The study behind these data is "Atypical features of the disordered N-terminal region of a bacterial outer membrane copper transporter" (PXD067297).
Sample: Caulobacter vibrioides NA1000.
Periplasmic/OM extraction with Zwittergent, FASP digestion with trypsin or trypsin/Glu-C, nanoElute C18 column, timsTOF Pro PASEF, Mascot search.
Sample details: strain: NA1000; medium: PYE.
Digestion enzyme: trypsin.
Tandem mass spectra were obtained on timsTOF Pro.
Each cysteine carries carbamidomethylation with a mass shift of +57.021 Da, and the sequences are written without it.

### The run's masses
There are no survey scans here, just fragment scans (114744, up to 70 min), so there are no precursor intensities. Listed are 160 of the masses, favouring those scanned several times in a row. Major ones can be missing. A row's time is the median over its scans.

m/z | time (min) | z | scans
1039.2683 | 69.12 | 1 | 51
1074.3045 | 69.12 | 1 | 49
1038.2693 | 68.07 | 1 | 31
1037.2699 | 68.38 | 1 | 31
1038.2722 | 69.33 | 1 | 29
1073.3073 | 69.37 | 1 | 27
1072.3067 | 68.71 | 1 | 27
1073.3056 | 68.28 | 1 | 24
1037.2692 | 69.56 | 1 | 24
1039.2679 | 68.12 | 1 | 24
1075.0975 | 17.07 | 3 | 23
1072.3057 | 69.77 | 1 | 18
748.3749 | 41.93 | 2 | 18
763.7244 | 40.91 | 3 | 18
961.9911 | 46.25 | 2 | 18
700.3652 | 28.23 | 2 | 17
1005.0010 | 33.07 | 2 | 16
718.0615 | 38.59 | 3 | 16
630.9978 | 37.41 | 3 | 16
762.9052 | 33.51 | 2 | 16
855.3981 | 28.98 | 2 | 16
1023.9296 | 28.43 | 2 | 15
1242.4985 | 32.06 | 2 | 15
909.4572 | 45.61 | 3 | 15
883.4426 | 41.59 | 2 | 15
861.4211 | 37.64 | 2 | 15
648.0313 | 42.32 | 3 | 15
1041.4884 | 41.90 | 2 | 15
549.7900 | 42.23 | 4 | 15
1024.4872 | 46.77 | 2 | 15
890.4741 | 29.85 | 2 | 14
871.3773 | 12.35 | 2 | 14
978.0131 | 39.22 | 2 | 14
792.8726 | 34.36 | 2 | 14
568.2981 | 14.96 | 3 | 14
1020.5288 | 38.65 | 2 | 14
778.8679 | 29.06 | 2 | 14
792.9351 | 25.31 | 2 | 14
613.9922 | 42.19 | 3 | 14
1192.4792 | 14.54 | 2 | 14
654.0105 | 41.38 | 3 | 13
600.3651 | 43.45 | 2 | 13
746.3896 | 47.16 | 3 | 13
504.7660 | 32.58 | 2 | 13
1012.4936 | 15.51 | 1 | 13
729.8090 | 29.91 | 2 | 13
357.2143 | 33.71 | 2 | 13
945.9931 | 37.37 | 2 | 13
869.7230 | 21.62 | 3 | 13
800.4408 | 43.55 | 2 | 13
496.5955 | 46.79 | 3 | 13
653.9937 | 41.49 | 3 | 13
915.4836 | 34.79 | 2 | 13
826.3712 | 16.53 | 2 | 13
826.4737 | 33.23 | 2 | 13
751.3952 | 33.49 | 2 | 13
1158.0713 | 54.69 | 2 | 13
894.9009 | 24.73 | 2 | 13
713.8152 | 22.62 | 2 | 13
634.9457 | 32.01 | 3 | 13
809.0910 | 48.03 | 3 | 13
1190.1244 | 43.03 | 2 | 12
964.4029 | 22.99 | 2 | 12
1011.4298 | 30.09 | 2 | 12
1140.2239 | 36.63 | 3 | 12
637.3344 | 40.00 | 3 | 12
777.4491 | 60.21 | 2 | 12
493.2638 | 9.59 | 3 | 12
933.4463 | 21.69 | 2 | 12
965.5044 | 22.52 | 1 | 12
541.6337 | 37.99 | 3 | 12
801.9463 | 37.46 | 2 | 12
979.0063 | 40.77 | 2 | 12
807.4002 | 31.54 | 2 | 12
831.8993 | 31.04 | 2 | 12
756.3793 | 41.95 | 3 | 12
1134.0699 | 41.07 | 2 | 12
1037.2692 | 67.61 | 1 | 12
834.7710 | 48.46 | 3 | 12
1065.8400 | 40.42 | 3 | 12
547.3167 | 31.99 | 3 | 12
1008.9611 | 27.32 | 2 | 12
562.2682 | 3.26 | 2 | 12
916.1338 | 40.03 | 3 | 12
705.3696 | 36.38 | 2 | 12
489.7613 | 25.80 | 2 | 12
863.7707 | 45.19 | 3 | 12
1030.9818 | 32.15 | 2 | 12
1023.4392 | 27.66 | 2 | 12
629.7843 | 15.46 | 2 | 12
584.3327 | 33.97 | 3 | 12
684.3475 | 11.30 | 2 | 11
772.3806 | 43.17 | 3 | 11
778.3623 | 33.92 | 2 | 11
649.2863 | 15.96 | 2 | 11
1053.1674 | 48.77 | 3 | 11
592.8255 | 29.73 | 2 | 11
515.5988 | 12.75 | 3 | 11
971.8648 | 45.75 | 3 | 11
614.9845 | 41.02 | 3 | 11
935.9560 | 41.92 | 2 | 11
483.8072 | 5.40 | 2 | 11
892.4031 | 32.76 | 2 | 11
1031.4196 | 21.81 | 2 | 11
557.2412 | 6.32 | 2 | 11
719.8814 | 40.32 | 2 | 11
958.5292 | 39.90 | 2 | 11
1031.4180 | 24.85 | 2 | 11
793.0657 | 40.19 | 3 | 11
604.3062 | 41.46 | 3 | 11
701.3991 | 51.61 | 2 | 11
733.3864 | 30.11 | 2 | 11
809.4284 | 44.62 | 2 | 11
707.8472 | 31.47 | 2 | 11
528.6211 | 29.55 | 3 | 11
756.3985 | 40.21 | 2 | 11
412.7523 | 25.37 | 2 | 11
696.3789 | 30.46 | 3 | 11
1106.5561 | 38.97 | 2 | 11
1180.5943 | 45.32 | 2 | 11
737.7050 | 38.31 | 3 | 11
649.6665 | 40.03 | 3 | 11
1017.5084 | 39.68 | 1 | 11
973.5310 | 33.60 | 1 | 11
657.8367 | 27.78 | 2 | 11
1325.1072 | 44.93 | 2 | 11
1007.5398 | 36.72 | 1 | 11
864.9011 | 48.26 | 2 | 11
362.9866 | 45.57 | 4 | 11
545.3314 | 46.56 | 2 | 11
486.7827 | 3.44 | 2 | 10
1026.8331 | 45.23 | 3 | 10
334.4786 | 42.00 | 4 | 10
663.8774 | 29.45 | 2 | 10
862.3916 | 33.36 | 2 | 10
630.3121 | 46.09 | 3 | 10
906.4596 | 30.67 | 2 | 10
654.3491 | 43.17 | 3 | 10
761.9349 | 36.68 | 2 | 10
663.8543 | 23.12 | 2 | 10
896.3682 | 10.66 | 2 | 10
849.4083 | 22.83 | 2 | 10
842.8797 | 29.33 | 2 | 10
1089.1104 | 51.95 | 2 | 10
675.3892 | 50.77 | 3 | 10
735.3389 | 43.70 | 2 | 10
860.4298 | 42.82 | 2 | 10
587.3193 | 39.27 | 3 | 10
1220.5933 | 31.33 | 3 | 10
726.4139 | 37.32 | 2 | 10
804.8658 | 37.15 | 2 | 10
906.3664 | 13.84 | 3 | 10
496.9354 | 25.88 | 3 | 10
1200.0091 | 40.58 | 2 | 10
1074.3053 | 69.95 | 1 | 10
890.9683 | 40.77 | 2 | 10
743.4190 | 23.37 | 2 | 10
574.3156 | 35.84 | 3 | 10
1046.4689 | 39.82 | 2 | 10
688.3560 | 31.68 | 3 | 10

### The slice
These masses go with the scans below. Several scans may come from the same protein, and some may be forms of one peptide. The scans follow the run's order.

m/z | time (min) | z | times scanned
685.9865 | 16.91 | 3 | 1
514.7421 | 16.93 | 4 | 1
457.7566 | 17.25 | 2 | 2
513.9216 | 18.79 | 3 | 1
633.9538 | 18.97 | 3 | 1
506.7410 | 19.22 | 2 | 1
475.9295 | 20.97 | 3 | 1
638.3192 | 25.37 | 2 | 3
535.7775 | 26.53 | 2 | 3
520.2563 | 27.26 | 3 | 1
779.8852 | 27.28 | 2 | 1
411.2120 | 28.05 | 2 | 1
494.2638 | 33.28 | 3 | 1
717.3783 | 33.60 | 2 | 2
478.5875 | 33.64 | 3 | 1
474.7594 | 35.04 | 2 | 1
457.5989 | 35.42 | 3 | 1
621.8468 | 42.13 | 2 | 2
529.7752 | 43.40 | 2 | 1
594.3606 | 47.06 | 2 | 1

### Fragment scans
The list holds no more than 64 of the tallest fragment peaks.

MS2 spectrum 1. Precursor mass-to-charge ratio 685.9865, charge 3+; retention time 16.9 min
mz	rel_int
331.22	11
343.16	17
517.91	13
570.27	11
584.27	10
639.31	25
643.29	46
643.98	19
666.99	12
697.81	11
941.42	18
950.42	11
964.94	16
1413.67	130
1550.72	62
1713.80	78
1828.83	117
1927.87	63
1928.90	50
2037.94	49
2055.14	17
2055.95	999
Leading candidate: GAVDYHHSEGLVETDDRR (fairly confident, 90%)
Source protein: Magnesium and cobalt efflux protein corB (CCNA_03112, A0A0H3CDZ1)
Matched peaks:
331.22	y2
1413.67	y12
1550.72	y13
1713.80	y14
1828.83	y15
1927.87	y16
343.16	b4
643.29	b6
697.81	b13²⁺
941.42	b17²⁺
2055.95	prec

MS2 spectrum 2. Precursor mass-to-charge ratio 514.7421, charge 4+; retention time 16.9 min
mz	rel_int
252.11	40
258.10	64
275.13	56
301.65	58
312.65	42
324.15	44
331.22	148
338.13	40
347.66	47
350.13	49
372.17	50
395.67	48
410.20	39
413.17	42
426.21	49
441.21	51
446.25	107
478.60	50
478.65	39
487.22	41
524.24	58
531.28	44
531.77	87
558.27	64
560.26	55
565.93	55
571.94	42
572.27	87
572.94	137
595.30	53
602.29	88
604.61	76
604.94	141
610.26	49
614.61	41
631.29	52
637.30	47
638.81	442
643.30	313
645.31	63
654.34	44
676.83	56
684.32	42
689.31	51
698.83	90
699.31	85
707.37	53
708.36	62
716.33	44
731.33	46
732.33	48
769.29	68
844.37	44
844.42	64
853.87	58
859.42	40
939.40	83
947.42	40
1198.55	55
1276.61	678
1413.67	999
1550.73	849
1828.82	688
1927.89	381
The same neutral mass as scan 1, in a different charge state and at about the same time. Shared peaks include that scan's y2, y12, y13, y15 and y16.
Leading candidate: GAVDYHHSEGLVETDDRR (confident, 99%)
Source protein: Magnesium and cobalt efflux protein corB (CCNA_03112, A0A0H3CDZ1)
Matched peaks:
331.22	y2
446.25	y3
1276.61	y11
638.81	y11²⁺
426.21	y11³⁺
1413.67	y12
1550.73	y13
571.94	y14³⁺
1828.82	y15
1927.89	y16
643.30	y16³⁺
698.83	y12-NH3²⁺
275.13	internal-HH
572.27	y14³⁺ iso1

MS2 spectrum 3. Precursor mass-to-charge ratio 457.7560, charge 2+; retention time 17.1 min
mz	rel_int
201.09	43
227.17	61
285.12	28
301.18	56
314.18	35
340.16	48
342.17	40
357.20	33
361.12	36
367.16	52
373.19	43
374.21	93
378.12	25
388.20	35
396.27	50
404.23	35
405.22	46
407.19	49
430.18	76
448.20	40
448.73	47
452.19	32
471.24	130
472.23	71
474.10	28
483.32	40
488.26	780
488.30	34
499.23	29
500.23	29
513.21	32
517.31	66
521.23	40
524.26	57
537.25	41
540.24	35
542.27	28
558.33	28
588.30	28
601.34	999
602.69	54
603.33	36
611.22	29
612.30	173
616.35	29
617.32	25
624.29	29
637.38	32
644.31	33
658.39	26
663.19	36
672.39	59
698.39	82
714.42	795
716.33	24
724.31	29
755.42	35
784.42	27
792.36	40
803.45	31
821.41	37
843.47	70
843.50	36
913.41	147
Leading candidate: AEILNQAR (confident, 99%)
Source protein: TetR-family transcriptional regulator (CCNA_00337, A0A0H3C524)
Matched peaks:
374.21	y3
488.26	y4
601.34	y5
301.18	y5²⁺
714.42	y6
843.47	y7
201.09	b2
314.18	b3
471.24	y4-NH3
227.17	internal-IL

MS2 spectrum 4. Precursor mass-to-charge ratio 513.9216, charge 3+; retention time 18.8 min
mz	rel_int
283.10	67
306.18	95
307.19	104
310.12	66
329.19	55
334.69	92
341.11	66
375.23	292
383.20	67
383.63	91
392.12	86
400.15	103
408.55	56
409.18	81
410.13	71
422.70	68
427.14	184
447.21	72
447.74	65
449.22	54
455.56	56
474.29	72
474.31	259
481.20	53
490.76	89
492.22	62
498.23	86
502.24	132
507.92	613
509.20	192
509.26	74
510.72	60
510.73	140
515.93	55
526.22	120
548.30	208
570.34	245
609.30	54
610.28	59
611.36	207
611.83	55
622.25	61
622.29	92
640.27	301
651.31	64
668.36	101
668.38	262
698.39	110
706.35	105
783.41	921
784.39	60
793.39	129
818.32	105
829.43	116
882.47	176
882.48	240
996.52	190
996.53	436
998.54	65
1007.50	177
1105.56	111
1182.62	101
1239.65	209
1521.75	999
Leading candidate: QGDGSVNVDGHVTVR (confident, 99%)
Source protein: Magnesium and cobalt efflux protein corB (CCNA_03112, A0A0H3CDZ1)
Matched peaks:
375.23	y3
474.31	y4
611.36	y5
306.18	y5²⁺
668.38	y6
334.69	y6²⁺
783.41	y7
882.48	y8
996.52	y9
548.30	y10²⁺
1182.62	y11
1239.65	y12
706.35	y14²⁺
383.20	y7-H2O²⁺
341.11	b4-NH3
526.22	b6-H2O
640.27	b7-H2O
507.92	prec-H2O³⁺
310.12	internal-DGH
409.18	internal-VDGH

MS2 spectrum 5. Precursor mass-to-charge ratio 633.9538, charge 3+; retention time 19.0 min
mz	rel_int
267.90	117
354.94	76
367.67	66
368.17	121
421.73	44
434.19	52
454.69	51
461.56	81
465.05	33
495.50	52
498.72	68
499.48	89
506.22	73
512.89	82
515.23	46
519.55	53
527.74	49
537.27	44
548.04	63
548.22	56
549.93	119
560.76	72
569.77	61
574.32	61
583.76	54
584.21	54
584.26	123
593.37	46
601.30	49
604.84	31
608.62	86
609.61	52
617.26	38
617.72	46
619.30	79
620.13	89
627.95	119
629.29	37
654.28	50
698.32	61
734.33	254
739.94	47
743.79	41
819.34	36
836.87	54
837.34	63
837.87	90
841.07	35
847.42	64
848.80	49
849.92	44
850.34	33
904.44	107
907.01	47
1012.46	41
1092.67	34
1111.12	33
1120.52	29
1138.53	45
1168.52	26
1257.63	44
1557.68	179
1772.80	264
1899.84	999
Leading candidate: GAVDYHHSEGLVETDDR (confident, 99%)
Source protein: Magnesium and cobalt efflux protein corB (CCNA_03112, A0A0H3CDZ1)
Matched peaks:
734.33	y6
367.67	y6²⁺
847.42	y7
904.44	y8
1120.52	y10
560.76	y10²⁺
629.29	y11²⁺
1557.68	y13
836.87	y14²⁺
506.22	b5
434.19	b8²⁺
498.72	b9²⁺
583.76	b11²⁺
617.26	y5-H2O
627.95	prec-H2O³⁺
515.23	internal-VDYH

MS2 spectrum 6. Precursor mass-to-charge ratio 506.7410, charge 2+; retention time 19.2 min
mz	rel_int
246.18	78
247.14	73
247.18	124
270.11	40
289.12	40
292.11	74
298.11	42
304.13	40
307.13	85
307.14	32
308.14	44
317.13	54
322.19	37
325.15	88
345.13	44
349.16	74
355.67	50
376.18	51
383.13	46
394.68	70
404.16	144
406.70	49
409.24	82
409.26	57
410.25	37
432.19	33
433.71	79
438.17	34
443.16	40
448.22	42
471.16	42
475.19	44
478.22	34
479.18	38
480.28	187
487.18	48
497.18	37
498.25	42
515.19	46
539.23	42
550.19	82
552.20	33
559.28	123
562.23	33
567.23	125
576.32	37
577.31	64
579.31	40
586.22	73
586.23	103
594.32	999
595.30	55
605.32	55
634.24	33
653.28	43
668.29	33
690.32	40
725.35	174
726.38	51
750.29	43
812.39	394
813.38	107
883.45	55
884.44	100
Leading candidate: EASMNAYVK (confident, 99%)
Source protein: TetR-family transcriptional regulator (CCNA_00337, A0A0H3C524)
Matched peaks:
246.18	y2
409.24	y3
480.28	y4
594.32	y5
725.35	y6
812.39	y7
406.70	y7²⁺
883.45	y8
577.31	y5-NH3
433.71	y8-NH3²⁺
270.11	b3-H2O
515.19	b5-H2O
586.23	b6-H2O
317.13	internal-MNA
404.16	internal-ASMN

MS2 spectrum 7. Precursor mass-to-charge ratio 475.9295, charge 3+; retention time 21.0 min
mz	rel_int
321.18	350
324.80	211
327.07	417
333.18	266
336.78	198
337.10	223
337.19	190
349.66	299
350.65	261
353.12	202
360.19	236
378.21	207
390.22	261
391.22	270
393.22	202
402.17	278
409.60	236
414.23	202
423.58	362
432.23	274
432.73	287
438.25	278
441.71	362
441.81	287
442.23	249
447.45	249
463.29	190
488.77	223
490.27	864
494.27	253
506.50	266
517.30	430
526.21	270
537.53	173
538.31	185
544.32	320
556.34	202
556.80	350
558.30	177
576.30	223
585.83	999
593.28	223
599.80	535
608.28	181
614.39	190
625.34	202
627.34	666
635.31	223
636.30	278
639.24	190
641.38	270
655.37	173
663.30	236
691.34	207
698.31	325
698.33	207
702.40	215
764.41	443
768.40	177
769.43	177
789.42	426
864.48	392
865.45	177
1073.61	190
Leading candidate: SAPPPIVHHPAFR (confident, 99%)
Source protein: Deacetylase (CCNA_03763, A0A0H3CD28)
Matched peaks:
393.22	y3
490.27	y4
627.34	y5
764.41	y6
432.23	y7²⁺
488.77	y8²⁺
1073.61	y9
585.83	y10²⁺
391.22	b8-H2O²⁺
544.32	internal-PPIVH
641.38	internal-PPPIVH

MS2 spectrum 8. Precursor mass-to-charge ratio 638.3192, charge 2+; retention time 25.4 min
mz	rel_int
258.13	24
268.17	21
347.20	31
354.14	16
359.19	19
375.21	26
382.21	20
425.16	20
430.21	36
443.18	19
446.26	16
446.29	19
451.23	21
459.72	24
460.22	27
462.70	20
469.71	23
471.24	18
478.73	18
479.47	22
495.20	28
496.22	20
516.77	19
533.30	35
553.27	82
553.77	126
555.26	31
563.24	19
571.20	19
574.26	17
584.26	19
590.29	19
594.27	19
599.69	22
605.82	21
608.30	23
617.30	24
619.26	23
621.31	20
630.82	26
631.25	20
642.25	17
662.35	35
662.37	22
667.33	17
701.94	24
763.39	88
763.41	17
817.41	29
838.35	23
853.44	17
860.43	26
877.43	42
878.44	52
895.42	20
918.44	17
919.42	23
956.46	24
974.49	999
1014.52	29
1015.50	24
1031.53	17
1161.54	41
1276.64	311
Leading candidate: IGMPNTESVATR (confident, 99%)
Source protein: Deacetylase (CCNA_03763, A0A0H3CD28)
Matched peaks:
347.20	y3
533.30	y5
662.35	y6
763.39	y7
877.43	y8
974.49	y9
553.27	y10²⁺
430.21	y8-H2O²⁺
496.22	b5-NH3

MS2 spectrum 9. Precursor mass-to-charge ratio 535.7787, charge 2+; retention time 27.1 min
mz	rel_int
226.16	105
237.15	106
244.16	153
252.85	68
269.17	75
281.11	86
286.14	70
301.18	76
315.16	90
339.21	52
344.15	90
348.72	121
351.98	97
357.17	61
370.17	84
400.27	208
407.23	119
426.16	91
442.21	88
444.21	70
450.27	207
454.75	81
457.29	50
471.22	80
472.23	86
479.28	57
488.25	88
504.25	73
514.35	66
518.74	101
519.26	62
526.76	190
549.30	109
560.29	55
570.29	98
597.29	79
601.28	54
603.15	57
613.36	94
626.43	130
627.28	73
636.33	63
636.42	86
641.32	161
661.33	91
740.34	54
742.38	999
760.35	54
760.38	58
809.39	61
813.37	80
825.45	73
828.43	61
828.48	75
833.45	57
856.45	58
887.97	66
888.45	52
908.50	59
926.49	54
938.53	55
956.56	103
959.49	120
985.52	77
Leading candidate: SGALTAYYPK (confident, 99%)
Source protein: Lysophospholipase (CCNA_02165, A0A0H3C8D3)
Matched peaks:
244.16	y2
407.23	y3
570.29	y4
641.32	y5
742.38	y6
926.49	y8
908.50	y8-H2O
454.75	y8-H2O²⁺
809.39	b8-H2O
526.76	prec-H2O²⁺

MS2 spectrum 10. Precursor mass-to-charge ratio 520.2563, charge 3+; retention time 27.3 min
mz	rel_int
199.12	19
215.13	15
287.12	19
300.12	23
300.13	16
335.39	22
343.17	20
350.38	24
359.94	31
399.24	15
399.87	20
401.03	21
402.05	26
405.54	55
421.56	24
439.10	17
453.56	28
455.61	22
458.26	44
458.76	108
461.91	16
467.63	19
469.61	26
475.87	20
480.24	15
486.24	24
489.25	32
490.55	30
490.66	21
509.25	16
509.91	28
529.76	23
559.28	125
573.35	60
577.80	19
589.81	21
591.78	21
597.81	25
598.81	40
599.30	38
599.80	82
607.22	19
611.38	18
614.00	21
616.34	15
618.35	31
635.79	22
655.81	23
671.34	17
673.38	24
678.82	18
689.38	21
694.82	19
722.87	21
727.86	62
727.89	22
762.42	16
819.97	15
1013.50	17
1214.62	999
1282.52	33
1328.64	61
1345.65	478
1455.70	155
Leading candidate: NVMPSDNIDELRR (confident, 99%)
Source protein: Lysophospholipase (CCNA_02165, A0A0H3C8D3)
Matched peaks:
573.35	y4
458.26	y7²⁺
559.28	y9²⁺
1214.62	y10
405.54	y10³⁺
1345.65	y11
722.87	y12²⁺
671.34	y5-NH3
1013.50	y8-NH3
598.81	y10-H2O²⁺
599.30	y10-NH3²⁺
1328.64	y11-NH3
300.12	internal-PSD
399.24	internal-ELR

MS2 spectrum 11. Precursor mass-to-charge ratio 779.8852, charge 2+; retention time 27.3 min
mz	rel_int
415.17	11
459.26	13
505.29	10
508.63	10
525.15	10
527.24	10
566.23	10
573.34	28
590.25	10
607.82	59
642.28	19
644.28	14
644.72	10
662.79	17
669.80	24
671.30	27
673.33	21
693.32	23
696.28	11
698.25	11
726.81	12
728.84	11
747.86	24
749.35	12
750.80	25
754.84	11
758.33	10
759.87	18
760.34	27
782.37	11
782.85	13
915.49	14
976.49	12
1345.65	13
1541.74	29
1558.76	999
Leading candidate: NVMPSDNIDELRR (fairly confident, 90%)
Source protein: Lysophospholipase (CCNA_02165, A0A0H3C8D3)
Matched peaks:
573.34	y4
915.49	y7
607.82	y10²⁺
1345.65	y11
673.33	y11²⁺
644.28	b6
1558.76	prec

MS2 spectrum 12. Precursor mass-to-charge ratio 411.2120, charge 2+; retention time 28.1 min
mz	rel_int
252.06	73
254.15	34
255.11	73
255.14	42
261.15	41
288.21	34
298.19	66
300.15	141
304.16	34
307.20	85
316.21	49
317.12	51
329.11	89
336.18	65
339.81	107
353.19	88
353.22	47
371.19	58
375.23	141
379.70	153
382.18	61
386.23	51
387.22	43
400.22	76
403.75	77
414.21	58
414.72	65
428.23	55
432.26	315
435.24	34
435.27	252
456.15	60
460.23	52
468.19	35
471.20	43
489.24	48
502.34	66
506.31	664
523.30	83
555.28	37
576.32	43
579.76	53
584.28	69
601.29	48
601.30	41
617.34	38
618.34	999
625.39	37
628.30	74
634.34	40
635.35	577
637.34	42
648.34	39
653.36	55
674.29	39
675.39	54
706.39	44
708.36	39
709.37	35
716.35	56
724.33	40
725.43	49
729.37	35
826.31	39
Leading candidate: DAEAFLR (fairly confident, 90%)
Source protein: Lysophospholipase (CCNA_02165, A0A0H3C8D3)
Matched peaks:
288.21	y2
435.27	y3
506.31	y4
635.35	y5
706.39	y6
617.34	y5-H2O

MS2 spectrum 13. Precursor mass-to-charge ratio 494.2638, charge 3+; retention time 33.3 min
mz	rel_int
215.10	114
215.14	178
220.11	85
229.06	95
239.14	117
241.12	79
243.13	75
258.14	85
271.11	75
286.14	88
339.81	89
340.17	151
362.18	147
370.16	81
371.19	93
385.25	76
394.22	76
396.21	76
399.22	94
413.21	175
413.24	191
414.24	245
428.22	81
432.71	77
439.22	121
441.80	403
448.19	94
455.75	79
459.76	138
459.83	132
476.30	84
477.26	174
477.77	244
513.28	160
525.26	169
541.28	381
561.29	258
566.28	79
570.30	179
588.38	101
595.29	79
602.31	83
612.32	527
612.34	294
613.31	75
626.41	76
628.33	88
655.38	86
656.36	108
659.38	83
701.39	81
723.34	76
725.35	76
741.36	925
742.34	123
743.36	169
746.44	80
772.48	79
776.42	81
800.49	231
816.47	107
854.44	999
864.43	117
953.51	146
Leading candidate: ELVDAVLEAQHTR (confident, 99%)
Source protein: Magnesium and cobalt efflux protein corB (CCNA_03112, A0A0H3CDZ1)
Matched peaks:
541.28	y4
612.32	y5
741.36	y6
371.19	y6²⁺
854.44	y7
953.51	y8
477.26	y8²⁺
570.30	y10²⁺
595.29	y5-NH3
723.34	y6-H2O
362.18	y6-H2O²⁺
561.29	y10-H2O²⁺
439.22	b4-H2O
215.14	a2
215.10	internal-VD
399.22	internal-LVDA
413.24	internal-AVLE

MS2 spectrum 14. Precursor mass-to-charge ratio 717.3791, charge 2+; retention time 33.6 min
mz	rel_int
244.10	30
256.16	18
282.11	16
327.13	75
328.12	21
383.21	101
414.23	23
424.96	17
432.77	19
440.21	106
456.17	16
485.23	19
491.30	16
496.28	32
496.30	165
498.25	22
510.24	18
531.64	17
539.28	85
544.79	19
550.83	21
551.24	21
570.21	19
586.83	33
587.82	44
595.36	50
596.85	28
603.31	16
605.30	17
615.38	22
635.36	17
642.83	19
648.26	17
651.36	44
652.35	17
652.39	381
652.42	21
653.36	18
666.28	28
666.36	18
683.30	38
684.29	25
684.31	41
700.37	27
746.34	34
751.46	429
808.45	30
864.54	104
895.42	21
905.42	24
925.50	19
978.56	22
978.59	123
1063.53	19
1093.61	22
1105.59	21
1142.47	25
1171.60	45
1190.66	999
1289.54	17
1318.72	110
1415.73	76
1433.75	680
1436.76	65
Leading candidate: DQPDNIVGVLHAR (confident, 99%)
Source protein: Magnesium and cobalt efflux protein corB (CCNA_03112, A0A0H3CDZ1)
Matched peaks:
383.21	y3
496.30	y4
595.36	y5
652.39	y6
751.46	y7
864.54	y8
432.77	y8²⁺
978.59	y9
1093.61	y10
1190.66	y11
1318.72	y12
456.17	b4
570.21	b5
683.30	b6
635.36	y6-NH3
586.83	y11-H2O²⁺
651.36	y12-NH3²⁺
666.28	b6-NH3
1433.75	prec
327.13	internal-PDN
440.21	internal-PDNI
539.28	internal-PDNIV

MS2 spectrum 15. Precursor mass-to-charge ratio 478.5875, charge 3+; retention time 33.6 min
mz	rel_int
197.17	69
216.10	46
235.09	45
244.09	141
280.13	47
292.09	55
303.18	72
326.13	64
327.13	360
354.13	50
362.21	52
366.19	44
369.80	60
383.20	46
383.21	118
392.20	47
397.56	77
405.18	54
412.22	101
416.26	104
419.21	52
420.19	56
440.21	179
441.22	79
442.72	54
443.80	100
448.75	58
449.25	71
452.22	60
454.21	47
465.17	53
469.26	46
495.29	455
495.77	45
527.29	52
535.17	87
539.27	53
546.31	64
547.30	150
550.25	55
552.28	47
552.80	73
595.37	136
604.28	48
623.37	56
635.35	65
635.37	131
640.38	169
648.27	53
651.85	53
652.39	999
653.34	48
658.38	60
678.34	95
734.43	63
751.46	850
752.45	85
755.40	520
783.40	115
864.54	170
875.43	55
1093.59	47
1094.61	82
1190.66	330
Same neutral mass as scan 14, in a different charge state and at about the same time. Recurring here: scan 14's y3, y5, y6, y7, y8 and y11.
Leading candidate: DQPDNIVGVLHAR (confident, 99%)
Source protein: Magnesium and cobalt efflux protein corB (CCNA_03112, A0A0H3CDZ1)
Matched peaks:
383.21	y3
595.37	y5
652.39	y6
751.46	y7
864.54	y8
1190.66	y11
397.56	y11³⁺
244.09	b2
366.19	y3-NH3
635.37	y6-NH3
734.43	y7-NH3
216.10	a2
327.13	internal-PDN

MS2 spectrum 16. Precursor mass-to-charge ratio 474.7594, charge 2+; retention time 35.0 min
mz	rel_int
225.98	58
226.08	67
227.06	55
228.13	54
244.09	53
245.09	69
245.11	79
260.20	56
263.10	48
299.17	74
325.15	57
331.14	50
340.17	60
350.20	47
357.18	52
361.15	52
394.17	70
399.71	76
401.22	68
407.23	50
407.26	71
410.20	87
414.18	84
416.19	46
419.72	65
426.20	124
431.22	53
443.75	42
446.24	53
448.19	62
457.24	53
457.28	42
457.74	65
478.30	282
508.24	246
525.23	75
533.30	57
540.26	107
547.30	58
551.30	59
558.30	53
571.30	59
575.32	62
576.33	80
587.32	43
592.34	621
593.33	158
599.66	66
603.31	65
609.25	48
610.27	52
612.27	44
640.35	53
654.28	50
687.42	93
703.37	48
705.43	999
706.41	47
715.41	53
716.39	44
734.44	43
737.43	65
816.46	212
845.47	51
Leading candidate: DQLNAFLK (confident, 99%)
Source protein: Magnesium and cobalt efflux protein corB (CCNA_03112, A0A0H3CDZ1)
Matched peaks:
260.20	y2
407.26	y3
478.30	y4
592.34	y5
705.43	y6
244.09	b2
357.18	b3
575.32	y5-NH3
816.46	y7-NH3
226.08	b2-H2O
525.23	b5-NH3
299.17	internal-LNA

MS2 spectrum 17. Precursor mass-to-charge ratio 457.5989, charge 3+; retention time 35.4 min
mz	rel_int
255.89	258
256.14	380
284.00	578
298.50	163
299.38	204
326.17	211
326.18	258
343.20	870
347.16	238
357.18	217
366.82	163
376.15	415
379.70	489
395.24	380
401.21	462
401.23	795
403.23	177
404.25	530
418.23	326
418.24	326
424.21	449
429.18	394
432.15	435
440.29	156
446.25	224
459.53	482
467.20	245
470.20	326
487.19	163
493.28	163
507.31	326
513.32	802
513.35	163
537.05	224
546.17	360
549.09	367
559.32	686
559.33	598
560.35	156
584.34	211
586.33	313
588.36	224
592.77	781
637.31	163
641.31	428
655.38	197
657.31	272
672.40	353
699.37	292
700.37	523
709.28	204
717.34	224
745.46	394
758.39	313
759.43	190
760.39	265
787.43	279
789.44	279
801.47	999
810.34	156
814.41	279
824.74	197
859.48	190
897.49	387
Leading candidate: KSMVLLDAGLPAR (confident, 99%)
Source protein: Magnesium and cobalt efflux protein corB (CCNA_03112, A0A0H3CDZ1)
Matched peaks:
343.20	y3
513.32	y5
584.34	y6
699.37	y7
446.25	b4
559.33	b5
672.40	b6
787.43	b7
326.18	y3-NH3
655.38	b6-NH3
897.49	b9-H2O
418.24	a4
759.43	a7

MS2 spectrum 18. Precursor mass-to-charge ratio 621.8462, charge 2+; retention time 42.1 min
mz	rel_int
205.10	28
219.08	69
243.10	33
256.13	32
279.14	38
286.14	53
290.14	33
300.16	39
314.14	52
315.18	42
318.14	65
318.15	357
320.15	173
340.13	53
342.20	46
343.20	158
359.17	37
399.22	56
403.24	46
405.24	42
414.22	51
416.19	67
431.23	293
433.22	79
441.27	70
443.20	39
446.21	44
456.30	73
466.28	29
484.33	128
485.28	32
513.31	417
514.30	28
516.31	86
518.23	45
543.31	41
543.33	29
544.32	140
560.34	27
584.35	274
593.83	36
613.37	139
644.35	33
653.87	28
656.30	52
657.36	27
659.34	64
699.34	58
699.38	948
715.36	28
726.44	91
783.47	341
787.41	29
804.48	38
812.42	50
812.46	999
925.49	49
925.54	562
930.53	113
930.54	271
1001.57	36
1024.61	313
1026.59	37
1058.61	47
Relative to scan 17, this peptide measures about 128.10 Da lighter. The peaks in common include that scan's y3, y5, y6 and y7. Moved by the same mass: that scan's b4 to 318.15 (b3 here), b5 to 431.23 (b4 here), b6 to 544.32 (b5 here), b7 to 659.34 (b6 here).
Leading candidate: SMVLLDAGLPAR (confident, 99%)
Source protein: Magnesium and cobalt efflux protein corB (CCNA_03112, A0A0H3CDZ1)
Matched peaks:
343.20	y3
456.30	y4
513.31	y5
584.35	y6
699.38	y7
812.46	y8
925.54	y9
1024.61	y10
219.08	b2
318.15	b3
431.23	b4
544.32	b5
659.34	b6
787.41	b8
403.24	a4
342.20	internal-LLD
441.27	internal-VLLD
Probably mixed in: GGAGAFGLEPLVR, charge 2, m/z 622.34; its peaks: b5 314.14, y4 484.33, b7 518.23, y5 613.37, y7 783.47, y8 930.54, y9 1001.57

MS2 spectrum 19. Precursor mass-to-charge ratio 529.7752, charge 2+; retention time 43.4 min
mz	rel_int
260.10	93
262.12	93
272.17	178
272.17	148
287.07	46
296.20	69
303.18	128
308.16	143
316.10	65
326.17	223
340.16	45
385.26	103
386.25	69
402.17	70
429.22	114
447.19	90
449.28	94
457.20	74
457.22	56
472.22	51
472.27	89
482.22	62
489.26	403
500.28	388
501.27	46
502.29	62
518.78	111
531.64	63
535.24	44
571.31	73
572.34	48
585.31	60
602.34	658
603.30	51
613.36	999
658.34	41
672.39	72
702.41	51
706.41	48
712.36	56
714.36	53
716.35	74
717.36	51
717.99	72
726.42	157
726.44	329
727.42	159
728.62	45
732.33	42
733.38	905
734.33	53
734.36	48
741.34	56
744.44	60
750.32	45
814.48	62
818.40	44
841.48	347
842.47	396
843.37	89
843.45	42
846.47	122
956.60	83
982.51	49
Leading candidate: DPLMIWGAR (confident, 99%)
Source protein: Lysophospholipase (CCNA_02165, A0A0H3C8D3)
Matched peaks:
303.18	y3
489.26	y4
602.34	y5
733.38	y6
846.47	y7
472.27	y8²⁺
326.17	b3
457.22	b4
585.31	y5-NH3
716.35	y6-NH3
308.16	b3-H2O
429.22	a4

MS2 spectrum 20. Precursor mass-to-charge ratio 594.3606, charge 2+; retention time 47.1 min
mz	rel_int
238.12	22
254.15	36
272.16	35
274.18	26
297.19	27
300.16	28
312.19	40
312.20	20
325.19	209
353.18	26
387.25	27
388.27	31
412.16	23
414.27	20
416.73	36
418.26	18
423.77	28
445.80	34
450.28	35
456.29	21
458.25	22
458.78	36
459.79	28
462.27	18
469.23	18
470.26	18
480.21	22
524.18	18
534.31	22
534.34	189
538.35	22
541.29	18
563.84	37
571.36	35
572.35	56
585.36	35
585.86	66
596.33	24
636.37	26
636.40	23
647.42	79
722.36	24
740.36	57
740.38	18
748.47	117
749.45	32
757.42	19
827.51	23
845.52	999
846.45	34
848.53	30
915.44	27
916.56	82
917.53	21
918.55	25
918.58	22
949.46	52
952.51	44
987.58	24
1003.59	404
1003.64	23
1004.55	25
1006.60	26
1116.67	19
Leading candidate: ALSAPTLFIVR (confident, 99%)
Source protein: Magnesium and cobalt efflux protein corB (CCNA_03112, A0A0H3CDZ1)
Matched peaks:
534.34	y4
647.42	y5
748.47	y6
845.52	y7
916.56	y8
458.78	y8²⁺
1003.59	y9
1116.67	y10
272.16	b3
541.29	b6
827.51	y7-H2O
414.27	y7-H2O²⁺
254.15	b3-H2O
325.19	b4-H2O
636.37	b7-H2O
585.36	prec-H2O²⁺
312.19	internal-PTL

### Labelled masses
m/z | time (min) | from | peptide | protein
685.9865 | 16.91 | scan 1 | GAVDYHHSEGLVETDDRR | Magnesium and cobalt efflux protein corB (A0A0H3CDZ1)
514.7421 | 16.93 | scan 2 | GAVDYHHSEGLVETDDRR | Magnesium and cobalt efflux protein corB (A0A0H3CDZ1)
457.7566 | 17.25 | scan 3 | AEILNQAR | TetR-family transcriptional regulator (A0A0H3C524)
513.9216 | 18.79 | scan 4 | QGDGSVNVDGHVTVR | Magnesium and cobalt efflux protein corB (A0A0H3CDZ1)
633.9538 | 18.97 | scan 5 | GAVDYHHSEGLVETDDR | Magnesium and cobalt efflux protein corB (A0A0H3CDZ1)
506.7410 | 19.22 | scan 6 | EASMNAYVK | TetR-family transcriptional regulator (A0A0H3C524)
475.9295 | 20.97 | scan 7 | SAPPPIVHHPAFR | Deacetylase (A0A0H3CD28)
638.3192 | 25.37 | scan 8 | IGMPNTESVATR | Deacetylase (A0A0H3CD28)
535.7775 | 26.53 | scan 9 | SGALTAYYPK | Lysophospholipase (A0A0H3C8D3)
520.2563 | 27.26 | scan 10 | NVMPSDNIDELRR | Lysophospholipase (A0A0H3C8D3)
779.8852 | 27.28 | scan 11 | NVMPSDNIDELRR | Lysophospholipase (A0A0H3C8D3)
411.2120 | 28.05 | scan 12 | DAEAFLR | Lysophospholipase (A0A0H3C8D3)
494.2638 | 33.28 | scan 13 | ELVDAVLEAQHTR | Magnesium and cobalt efflux protein corB (A0A0H3CDZ1)
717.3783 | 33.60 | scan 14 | DQPDNIVGVLHAR | Magnesium and cobalt efflux protein corB (A0A0H3CDZ1)
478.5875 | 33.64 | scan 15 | DQPDNIVGVLHAR | Magnesium and cobalt efflux protein corB (A0A0H3CDZ1)
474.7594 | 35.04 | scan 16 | DQLNAFLK | Magnesium and cobalt efflux protein corB (A0A0H3CDZ1)
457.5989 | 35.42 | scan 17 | KSMVLLDAGLPAR | Magnesium and cobalt efflux protein corB (A0A0H3CDZ1)
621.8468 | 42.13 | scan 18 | SMVLLDAGLPAR | Magnesium and cobalt efflux protein corB (A0A0H3CDZ1)
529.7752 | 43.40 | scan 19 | DPLMIWGAR | Lysophospholipase (A0A0H3C8D3)
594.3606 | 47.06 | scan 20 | ALSAPTLFIVR | Magnesium and cobalt efflux protein corB (A0A0H3CDZ1)

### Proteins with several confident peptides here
- Scans 1, 2, 4, 5, 13, 14, 15, 16, 17, 18 and 20: 9 peptides of Magnesium and cobalt efflux protein corB (CCNA_03112, A0A0H3CDZ1). These scans cover residues 127-137, 176-193, 214-239, 245-257, 293-300 and 346-360 of its 428 residues.
- Scans 3 and 6: 2 peptides of TetR-family transcriptional regulator (CCNA_00337, A0A0H3C524). These scans cover residues 79-95 of its 236 residues.
- Scans 7 and 8: 2 peptides of Deacetylase (CCNA_03763, A0A0H3CD28). These scans cover residues 2-14 and 82-93 of its 304 residues.
- Scans 9, 10, 11, 12 and 19: 4 peptides of Lysophospholipase (CCNA_02165, A0A0H3C8D3). These scans cover residues 204-216, 220-228, 278-287 and 304-310 of its 352 residues.